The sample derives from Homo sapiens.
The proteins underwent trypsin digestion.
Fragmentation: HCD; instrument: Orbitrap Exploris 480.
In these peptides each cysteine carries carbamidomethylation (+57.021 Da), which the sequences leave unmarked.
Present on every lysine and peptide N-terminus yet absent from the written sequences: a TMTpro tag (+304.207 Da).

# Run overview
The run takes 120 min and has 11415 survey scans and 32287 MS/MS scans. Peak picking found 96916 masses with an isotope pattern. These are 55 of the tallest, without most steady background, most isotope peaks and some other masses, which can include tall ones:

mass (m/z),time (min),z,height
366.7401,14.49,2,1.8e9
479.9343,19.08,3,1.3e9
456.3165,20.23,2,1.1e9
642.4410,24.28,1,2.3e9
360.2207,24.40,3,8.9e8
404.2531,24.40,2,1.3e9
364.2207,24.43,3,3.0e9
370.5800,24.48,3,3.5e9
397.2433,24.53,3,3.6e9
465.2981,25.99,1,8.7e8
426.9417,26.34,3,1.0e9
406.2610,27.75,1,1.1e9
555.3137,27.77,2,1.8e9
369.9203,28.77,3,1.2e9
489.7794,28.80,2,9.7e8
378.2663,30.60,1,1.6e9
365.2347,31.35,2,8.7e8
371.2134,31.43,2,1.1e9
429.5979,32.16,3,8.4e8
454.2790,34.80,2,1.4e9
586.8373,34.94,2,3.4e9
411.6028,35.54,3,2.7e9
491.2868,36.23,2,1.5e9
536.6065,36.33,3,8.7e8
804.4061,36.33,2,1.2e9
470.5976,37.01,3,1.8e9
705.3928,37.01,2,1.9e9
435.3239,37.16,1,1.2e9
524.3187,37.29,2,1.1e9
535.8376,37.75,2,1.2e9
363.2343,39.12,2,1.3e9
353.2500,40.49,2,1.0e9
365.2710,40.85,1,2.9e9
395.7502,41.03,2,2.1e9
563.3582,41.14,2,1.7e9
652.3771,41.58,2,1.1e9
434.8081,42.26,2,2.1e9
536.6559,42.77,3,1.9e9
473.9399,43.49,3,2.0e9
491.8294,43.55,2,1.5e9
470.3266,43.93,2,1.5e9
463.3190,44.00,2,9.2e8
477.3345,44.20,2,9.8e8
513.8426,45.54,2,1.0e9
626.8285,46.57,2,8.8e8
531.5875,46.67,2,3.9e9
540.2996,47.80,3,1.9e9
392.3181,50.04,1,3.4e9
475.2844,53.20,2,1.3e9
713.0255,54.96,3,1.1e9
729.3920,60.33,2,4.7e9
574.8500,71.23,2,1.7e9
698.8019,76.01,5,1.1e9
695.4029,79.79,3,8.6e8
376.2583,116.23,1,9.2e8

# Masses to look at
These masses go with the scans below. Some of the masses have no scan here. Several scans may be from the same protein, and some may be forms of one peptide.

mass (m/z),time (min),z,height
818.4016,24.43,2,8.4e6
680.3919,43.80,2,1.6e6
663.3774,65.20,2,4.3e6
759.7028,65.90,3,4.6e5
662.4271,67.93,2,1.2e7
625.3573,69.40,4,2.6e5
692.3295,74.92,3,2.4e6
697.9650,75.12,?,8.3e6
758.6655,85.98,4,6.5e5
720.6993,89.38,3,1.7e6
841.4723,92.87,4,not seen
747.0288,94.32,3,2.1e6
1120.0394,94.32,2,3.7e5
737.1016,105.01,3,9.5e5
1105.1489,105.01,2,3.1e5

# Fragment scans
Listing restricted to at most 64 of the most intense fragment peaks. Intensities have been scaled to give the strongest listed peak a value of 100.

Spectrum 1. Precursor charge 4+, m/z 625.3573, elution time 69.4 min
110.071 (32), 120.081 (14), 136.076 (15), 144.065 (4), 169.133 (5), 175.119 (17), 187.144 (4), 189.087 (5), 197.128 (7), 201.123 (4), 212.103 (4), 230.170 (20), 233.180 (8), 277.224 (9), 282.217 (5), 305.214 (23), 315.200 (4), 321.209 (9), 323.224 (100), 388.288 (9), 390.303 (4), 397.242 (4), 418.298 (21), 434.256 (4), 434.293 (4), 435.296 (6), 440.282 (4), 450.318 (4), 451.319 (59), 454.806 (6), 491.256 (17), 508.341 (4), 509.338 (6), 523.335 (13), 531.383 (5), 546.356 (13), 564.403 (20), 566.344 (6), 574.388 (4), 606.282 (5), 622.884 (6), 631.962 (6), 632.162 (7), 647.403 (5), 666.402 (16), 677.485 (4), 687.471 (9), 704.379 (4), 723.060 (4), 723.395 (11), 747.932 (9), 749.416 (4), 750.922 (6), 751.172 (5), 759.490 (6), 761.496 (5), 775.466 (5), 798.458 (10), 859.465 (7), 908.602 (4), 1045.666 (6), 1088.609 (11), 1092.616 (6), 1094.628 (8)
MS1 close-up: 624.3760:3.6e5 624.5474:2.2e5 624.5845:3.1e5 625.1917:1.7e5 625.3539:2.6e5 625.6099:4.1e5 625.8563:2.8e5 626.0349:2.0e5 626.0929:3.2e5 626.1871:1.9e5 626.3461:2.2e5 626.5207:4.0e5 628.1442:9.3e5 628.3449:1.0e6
Plausible peptides:
1) LQTQQTYSIELQPGKR	very strong
Source protein: Beta-mannosidase (MANBA, O00462)
Assignments: y1 175.119 | y4 761.496 | y7 2+ 566.344 | y8 2+ 622.884 | y9 2+ 666.402 | y10 2+ 747.932 | y11 2+ 798.458 | b1 418.298 | b2 546.356 | b3 647.403 | b4 775.466 | a1 390.303 | imm. Y 136.076 | intact tag 305.214

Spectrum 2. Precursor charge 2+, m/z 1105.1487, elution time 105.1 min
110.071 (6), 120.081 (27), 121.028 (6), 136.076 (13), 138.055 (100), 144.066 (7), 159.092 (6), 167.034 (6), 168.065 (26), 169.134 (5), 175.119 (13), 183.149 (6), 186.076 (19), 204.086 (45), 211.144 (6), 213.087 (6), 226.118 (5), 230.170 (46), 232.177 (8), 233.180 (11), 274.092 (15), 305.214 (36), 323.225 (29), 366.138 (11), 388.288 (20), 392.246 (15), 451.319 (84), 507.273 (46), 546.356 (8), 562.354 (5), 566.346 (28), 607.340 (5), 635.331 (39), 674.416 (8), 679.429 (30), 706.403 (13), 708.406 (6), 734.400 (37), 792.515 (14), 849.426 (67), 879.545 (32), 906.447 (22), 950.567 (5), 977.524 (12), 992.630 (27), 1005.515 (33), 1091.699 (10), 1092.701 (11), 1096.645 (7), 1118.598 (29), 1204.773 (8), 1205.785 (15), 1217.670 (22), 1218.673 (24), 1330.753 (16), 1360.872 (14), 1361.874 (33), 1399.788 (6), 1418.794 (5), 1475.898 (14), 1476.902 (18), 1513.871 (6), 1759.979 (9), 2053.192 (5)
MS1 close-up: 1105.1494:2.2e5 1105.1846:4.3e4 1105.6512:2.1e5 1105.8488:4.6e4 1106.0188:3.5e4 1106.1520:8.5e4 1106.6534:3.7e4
Plausible peptides:
1) SDQVN(deam)GVLVLSLLDK	very strong
Source protein: Caveolae-associated protein 1 (CAVIN1, Q6NZI2)
Assignments: y1 451.319 | y2 566.346 | y3 679.429 | y4 792.515 | y5 879.545 | y6 992.630 | y7 1091.699 | y7 2+ 546.356 | y8 1204.773 | y10 1360.872 | y11 1475.898 | b1 392.246 | b2 507.273 | b3 635.331 | b4 734.400 | b5 849.426 | b6 906.447 | b7 1005.515 | b8 1118.598 | b9 1217.670 | b10 1330.753 | a3 607.340 | a4 706.403 | a7 977.524 | parent-NH3 2+ 1096.645 | intact tag 305.214 | y7 13C 1092.701 | b9 13C 1218.673 | y11 13C 1476.902

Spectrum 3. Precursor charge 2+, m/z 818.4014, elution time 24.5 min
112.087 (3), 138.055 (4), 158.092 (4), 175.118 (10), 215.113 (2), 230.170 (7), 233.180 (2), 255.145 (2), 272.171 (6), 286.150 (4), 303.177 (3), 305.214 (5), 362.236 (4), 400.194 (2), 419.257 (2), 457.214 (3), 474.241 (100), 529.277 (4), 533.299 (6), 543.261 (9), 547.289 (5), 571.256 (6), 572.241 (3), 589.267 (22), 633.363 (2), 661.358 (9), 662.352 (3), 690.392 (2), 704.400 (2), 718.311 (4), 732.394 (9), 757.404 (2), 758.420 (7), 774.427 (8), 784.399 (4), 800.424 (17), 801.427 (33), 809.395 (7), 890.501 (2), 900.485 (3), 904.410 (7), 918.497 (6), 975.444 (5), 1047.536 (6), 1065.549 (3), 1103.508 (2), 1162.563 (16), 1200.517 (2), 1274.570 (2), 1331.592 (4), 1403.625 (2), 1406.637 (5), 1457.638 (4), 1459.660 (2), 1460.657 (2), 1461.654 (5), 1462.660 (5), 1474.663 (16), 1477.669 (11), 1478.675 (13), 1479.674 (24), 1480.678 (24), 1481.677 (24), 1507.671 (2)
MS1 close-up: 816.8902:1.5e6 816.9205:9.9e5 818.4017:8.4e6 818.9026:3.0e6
Plausible peptides:
1) GPAMAWEGEPMR	strong
2) GPAMAWEGEMPR	very weak
These differ by one swap of neighbours.
Source protein: Epithelial discoidin domain-containing receptor 1 (DDR1, Q08345)
Assignments, assuming the first: y1 175.118 | y5 589.267 | y6 718.311 | y7 904.410 | y8 975.444 | y11 1274.570 | b1 362.236 | b4 661.358 | b5 732.394 | b6 918.497 | b7 1047.536 | b11 1461.654 | y1-NH3 158.092 | y5-H2O 571.256 | y5-NH3 572.241 | b6-H2O 900.485 | parent-H2O 2+ 809.395 | imm. R-NH3 112.087 | intact tag 305.214 | b11 13C 1462.660

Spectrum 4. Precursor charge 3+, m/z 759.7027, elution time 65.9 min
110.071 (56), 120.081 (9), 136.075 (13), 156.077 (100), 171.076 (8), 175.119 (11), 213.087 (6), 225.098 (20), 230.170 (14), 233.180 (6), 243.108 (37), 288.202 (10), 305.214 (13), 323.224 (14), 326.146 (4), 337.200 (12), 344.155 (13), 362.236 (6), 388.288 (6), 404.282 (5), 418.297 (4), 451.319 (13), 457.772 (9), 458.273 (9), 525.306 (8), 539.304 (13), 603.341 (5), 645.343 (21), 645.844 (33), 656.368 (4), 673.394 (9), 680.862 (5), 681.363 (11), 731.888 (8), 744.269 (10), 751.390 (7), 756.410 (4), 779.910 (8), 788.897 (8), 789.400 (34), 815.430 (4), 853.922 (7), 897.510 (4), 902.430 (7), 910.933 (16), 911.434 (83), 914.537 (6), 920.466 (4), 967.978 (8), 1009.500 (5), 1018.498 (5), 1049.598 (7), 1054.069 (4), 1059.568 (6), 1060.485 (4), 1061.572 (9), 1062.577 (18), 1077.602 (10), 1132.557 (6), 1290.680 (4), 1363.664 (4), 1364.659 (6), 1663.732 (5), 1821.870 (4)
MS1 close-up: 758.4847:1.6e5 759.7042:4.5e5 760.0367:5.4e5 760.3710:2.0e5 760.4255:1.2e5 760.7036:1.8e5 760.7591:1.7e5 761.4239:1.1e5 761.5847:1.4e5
Plausible peptides:
1) RPDIQYPDATDEDITSH	very strong
Source protein: Osteopontin (SPP1, P10451)
Assignments: y1 156.077 | y2 243.108 | y3 344.155 | b3 673.394 | b3 2+ 337.200 | b5 914.537 | b5 2+ 457.772 | b6 1077.602 | b6 2+ 539.304 | b8 2+ 645.343 | b9 2+ 680.862 | b11 2+ 788.897 | b13 2+ 910.933 | y2-H2O 225.098 | y3-H2O 326.146 | b3-NH3 656.368 | b5-NH3 897.510 | a6 1049.598 | int(PD) 213.087 | imm. H 110.071 | imm. Y 136.075 | intact tag 305.214 | b5 2+ 13C 458.273 | b8 2+ 13C 645.844

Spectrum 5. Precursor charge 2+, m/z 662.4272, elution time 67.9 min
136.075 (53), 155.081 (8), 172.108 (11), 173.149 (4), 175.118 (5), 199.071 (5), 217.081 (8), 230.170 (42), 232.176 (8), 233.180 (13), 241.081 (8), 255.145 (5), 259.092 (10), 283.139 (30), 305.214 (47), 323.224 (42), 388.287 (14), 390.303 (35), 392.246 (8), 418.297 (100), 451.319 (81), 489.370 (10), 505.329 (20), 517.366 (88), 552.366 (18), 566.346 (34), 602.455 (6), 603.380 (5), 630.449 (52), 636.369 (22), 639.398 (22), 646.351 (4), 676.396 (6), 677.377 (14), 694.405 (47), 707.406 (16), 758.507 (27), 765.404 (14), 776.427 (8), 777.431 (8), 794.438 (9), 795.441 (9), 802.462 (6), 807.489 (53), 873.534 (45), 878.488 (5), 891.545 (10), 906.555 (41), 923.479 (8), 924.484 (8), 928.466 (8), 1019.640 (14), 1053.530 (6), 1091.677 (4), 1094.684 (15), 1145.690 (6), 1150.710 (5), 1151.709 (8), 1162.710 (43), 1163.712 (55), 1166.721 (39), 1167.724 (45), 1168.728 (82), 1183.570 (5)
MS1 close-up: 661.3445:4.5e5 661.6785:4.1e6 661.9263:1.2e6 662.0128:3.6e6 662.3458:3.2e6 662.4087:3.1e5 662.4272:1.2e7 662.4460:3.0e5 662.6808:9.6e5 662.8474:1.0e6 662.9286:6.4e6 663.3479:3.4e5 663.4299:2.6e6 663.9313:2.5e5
Plausible peptides:
1) LVLAGDK	strong
Source protein: Beta-mannosidase (MANBA, O00462)
Assignments: y1 451.319 | y2 566.346 | y4 694.405 | y5 807.489 | y6 906.555 | b1 418.297 | b2 517.366 | b3 630.449 | b5 758.507 | b6 873.534 | y4-H2O 676.396 | y4-NH3 677.377 | a1 390.303 | a2 489.370 | a3 602.455 | intact tag 305.214

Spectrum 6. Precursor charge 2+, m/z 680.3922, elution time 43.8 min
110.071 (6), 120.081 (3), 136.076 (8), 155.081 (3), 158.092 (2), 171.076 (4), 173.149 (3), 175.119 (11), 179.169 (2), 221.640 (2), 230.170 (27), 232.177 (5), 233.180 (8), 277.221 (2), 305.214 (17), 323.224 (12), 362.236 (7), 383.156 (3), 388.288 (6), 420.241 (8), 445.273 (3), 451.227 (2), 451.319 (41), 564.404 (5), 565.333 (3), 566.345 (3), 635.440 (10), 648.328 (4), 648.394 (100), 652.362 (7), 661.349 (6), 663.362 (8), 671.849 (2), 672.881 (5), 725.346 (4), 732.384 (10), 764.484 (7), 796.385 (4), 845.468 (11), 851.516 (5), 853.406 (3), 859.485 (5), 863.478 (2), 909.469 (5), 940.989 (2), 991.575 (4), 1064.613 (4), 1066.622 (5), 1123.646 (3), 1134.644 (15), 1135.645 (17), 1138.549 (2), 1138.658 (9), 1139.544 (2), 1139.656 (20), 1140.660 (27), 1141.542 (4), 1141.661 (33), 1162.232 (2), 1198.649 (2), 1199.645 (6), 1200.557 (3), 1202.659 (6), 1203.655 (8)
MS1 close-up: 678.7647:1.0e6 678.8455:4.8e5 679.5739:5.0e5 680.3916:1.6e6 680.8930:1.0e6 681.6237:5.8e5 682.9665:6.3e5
Plausible peptides:
1) GM(ox)SEALK	very strong
Source protein: Mth938 domain-containing protein (AAMDC, Q9H7C9)
Assignments: y1 451.319 | y2 564.404 | y3 635.440 | y4 764.484 | y5 851.516 | b1 362.236 | b4 725.346 | b5 796.385 | b6 909.469 | b2-CH4SO 445.273 | b4-CH4SO 661.349 | b5-CH4SO 732.384 | b6-CH4SO 845.468 | parent-CH4SO 2+ 648.394 | intact tag 305.214

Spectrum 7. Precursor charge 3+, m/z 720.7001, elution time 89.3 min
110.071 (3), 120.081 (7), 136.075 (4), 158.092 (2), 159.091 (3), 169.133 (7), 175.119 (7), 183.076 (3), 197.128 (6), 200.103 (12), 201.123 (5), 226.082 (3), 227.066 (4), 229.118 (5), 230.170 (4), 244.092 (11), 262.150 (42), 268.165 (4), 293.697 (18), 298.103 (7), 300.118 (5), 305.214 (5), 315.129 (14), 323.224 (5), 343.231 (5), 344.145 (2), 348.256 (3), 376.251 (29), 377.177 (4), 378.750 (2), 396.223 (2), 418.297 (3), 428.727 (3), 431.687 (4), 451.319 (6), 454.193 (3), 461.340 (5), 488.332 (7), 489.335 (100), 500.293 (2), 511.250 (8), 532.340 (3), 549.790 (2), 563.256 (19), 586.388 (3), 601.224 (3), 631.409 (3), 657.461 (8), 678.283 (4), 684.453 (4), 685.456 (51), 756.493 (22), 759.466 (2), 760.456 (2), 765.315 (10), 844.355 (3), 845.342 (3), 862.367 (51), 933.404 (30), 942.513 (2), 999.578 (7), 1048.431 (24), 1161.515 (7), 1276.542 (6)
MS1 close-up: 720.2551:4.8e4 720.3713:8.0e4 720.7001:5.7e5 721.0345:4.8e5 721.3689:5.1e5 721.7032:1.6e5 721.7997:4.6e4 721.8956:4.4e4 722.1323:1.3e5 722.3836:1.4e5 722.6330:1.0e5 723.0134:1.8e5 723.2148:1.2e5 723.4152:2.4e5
Plausible peptides:
1) AIPVAQDLN(deam)APSDWDSR	very strong
Source protein: Osteopontin (SPP1, P10451)
Assignments: y1 175.119 | y2 262.150 | y3 377.177 | y4 563.256 | y5 678.283 | y6 765.315 | y7 862.367 | y7 2+ 431.687 | y8 933.404 | y9 1048.431 | y10 1161.515 | y11 1276.542 | b1 376.251 | b2 489.335 | b3 586.388 | b4 685.456 | b5 756.493 | b7 999.578 | y1-NH3 158.092 | y7-H2O 844.355 | y7-NH3 845.342 | a1 348.256 | a2 461.340 | a4 657.461 | int(PV-CO) 169.133 | int(PV) 197.128 | int(AQ) 200.103 | int(DL-CO) 201.123 | int(DL) 229.118 | int(QD) 244.092 | int(PVA) 268.165 | int(PSD) 300.118 | int(AQD) 315.129 | int(DLN(deam)) 344.145 | int(PVAQ) 396.223 | int(PVAQD) 511.250 | int(PSDWD) 601.224 | imm. W 159.091 | intact tag 305.214

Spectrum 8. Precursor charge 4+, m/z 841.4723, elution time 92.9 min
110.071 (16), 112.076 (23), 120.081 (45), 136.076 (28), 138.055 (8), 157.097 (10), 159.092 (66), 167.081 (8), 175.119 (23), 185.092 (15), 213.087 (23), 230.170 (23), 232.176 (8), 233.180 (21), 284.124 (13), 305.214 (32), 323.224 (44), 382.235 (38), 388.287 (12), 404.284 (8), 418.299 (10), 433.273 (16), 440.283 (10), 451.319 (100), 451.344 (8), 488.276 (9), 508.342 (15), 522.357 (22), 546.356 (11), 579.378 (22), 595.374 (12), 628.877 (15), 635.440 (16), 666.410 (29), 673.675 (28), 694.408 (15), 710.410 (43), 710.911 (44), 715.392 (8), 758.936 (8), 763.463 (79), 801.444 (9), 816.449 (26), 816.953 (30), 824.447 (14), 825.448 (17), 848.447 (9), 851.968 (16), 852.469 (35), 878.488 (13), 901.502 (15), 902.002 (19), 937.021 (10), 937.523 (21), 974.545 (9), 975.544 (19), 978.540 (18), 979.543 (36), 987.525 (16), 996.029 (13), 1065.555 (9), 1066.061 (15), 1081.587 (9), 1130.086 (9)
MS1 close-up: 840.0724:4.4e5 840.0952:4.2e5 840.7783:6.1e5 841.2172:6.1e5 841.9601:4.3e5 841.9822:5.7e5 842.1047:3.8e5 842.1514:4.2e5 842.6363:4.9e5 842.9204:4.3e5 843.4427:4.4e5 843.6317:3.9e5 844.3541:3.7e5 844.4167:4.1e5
Plausible peptides:
1) QLYN(deam)KYPDAVATWLNPDPSQK at M+1	strong
Source protein: Osteopontin (SPP1, P10451)
Assignments: y1 451.319 | y2 579.378 | y3 666.410 | y4 763.463 | y4 2+ 382.235 | y5 878.488 | y6 975.544 | y6 2+ 488.276 | b1 433.273 | b2 546.356 | b4 824.447 | b5 2+ 628.877 | b6 2+ 710.410 | b7 2+ 758.936 | b8 2+ 816.449 | b9 2+ 851.968 | b10 2+ 901.502 | b11 2+ 937.021 | b12-H2O 2+ 978.540 | int(PS-CO) 157.097 | int(PS-H2O) 167.081 | int(PS) 185.092 | int(PD) 213.087 | int(PDA) 284.124 | imm. Y 136.076 | imm. W 159.092 | intact tag 305.214 | b6 2+ 13C 710.911 | b8 2+ 13C 816.953 | b4 13C 825.448 | b9 2+ 13C 852.469 | b10 2+ 13C 902.002 | b11 2+ 13C 937.523

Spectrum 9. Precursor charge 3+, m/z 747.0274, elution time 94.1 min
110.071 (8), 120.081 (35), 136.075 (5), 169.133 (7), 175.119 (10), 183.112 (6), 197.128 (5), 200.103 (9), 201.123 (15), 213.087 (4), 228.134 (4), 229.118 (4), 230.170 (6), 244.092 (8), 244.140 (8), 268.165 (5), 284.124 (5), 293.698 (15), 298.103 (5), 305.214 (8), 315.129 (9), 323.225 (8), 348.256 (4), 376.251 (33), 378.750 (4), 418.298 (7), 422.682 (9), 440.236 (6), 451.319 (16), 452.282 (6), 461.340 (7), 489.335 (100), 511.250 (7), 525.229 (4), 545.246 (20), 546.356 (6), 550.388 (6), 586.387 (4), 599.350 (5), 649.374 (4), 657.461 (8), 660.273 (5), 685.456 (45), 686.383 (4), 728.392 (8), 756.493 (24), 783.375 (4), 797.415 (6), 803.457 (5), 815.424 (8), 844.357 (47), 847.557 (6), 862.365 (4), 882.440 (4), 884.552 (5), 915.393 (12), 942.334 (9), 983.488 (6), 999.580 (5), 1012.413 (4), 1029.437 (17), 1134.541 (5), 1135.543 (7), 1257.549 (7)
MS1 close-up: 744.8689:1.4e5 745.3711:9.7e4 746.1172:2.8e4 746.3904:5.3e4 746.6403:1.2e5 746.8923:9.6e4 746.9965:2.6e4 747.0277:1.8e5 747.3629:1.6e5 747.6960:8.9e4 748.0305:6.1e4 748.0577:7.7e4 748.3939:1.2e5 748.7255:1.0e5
Relative to scan 7, the neutral mass is about 78.98 Da heavier. Shared peaks include that scan's b1, b2, b3, b4, b5, b7 and y1.
Plausible peptides:
1) AIPVAQDLNAPSDWDS(ph)R	strong
Source protein: Osteopontin (SPP1, P10451)
Assignments: y1 175.119 | y7 942.334 | b1 376.251 | b2 489.335 | b3 586.387 | b4 685.456 | b5 756.493 | b6 884.552 | b7 999.580 | y2-H3PO4 244.140 | y4-H3PO4 545.246 | y5-H3PO4 660.273 | y7-H3PO4 844.357 | y7-H3PO4 2+ 422.682 | y8-H3PO4 915.393 | y9-H3PO4 1029.437 | y11-H3PO4 1257.549 | a1 348.256 | a2 461.340 | a4 657.461 | int(PV-CO) 169.133 | int(PV) 197.128 | int(AQ) 200.103 | int(DL-CO) 201.123 | int(LN) 228.134 | int(DL) 229.118 | int(QD) 244.092 | int(PVA) 268.165 | int(AQD) 315.129 | int(PVAQD) 511.250 | intact tag 305.214

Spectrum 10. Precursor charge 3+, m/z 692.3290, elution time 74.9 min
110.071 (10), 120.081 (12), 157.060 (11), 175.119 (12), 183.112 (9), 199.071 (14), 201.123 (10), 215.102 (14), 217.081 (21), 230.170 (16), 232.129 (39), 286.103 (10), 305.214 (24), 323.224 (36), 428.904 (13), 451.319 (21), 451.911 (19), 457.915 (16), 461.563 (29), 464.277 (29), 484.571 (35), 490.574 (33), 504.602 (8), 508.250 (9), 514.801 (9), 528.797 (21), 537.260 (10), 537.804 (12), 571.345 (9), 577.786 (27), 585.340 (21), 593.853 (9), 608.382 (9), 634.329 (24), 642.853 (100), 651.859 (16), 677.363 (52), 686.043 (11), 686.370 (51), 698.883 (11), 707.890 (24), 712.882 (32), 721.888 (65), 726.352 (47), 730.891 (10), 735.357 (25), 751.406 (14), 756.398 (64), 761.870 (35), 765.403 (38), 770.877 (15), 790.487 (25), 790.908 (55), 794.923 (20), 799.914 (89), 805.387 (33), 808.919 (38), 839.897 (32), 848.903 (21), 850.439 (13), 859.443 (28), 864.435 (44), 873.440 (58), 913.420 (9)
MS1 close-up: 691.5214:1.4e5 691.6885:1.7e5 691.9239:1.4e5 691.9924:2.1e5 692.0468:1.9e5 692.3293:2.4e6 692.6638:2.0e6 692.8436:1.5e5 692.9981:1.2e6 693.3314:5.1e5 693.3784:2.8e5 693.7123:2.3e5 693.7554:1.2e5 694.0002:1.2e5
Plausible peptides:
1) FRIS(ph)HELDSASSEVN	strong
Source protein: Osteopontin (SPP1, P10451)
Assignments: y2 232.129 | b2 608.382 | b6 2+ 577.786 | b7 2+ 634.329 | b9 2+ 735.357 | b10 2+ 770.877 | y2-NH3 215.102 | b4-H3PO4 790.487 | b5-H3PO4 2+ 464.277 | b6-H3PO4 2+ 528.797 | b7-H3PO4 2+ 585.340 | b8-H3PO4 2+ 642.853 | b9-H3PO4 2+ 686.370 | b9-H2O 2+ 726.352 | b10-H3PO4 2+ 721.888 | b10-H2O 2+ 761.870 | b11-H3PO4 2+ 765.403 | b11-H2O 2+ 805.387 | b12-H3PO4 2+ 808.919 | b12-H2O 2+ 848.903 | b13-H3PO4 2+ 873.440 | b13-H2O 2+ 913.420 | int(SE-H2O) 199.071 | int(SE) 217.081 | imm. H 110.071 | imm. F 120.081 | intact tag 305.214

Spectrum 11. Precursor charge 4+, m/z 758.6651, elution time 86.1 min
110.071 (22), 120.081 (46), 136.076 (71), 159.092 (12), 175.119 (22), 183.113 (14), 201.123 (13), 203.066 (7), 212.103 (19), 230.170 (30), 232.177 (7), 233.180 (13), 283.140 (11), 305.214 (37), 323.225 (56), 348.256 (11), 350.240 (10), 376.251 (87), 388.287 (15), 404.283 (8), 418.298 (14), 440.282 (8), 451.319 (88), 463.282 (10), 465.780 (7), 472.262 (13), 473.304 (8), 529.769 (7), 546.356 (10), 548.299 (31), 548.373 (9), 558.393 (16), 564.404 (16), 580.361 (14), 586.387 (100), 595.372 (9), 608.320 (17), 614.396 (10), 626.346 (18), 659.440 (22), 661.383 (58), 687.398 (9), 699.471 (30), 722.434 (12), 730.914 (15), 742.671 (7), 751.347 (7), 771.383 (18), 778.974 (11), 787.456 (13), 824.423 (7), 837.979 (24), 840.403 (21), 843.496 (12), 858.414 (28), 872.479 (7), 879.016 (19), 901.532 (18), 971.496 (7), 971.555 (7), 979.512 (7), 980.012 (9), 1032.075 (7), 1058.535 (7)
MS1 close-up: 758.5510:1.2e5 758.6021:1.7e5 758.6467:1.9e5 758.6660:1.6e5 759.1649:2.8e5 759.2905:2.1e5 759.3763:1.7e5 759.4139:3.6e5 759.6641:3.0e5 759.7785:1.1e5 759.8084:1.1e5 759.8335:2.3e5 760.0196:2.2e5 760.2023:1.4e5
Plausible peptides:
1) QDLPNAM(ox)NAAEITDKLGLHSLR	strong
Source protein: ADP-ribosylation factor 1 (ARF1, P84077) (or a close relative)
Assignments: y1 175.119 | y8 2+ 614.396 | y10 2+ 722.434 | y11 2+ 778.974 | y12 2+ 843.496 | y13 2+ 879.016 | y15 2+ 971.555 | b2 548.299 | b3 661.383 | b5 872.479 | parent-CH4SO 4+ 742.671 | imm. H 110.071 | intact tag 305.214

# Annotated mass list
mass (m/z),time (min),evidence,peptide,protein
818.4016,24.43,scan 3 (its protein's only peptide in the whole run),GPAMAWEGEPMR,DDR1 (rests on one peptide)
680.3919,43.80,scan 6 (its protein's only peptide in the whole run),GM(ox)SEALK,AAMDC (rests on one peptide)
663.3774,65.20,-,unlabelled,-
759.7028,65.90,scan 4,RPDIQYPDATDEDITSH,SPP1
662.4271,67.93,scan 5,LVLAGDK,MANBA
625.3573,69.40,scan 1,LQTQQTYSIELQPGKR,MANBA
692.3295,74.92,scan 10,FRIS(ph)HELDSASSEVN,SPP1
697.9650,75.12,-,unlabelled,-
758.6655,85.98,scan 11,QDLPNAM(ox)NAAEITDKLGLHSLR,ARF1 (or a close relative)
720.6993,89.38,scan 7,AIPVAQDLN(deam)APSDWDSR,SPP1
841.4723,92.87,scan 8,QLYN(deam)KYPDAVATWLNPDPSQK at M+1,SPP1
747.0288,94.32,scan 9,AIPVAQDLNAPSDWDS(ph)R,SPP1
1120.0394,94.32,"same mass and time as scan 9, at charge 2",AIPVAQDLNAPSDWDS(ph)R,SPP1
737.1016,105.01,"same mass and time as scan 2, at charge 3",SDQVN(deam)GVLVLSLLDK,CAVIN1
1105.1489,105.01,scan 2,SDQVN(deam)GVLVLSLLDK,CAVIN1

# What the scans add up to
- Scans 1 and 5: 2 peptides of Beta-mannosidase (MANBA, O00462). These scans cover residues 258-273 and 492-498 of its 879 residues.
- Scans 4, 7, 8, 9 and 10: 4 peptides of Osteopontin (SPP1, P10451). These scans cover residues 31-51, 176-192, 204-220 and 300-314 of its 314 residues.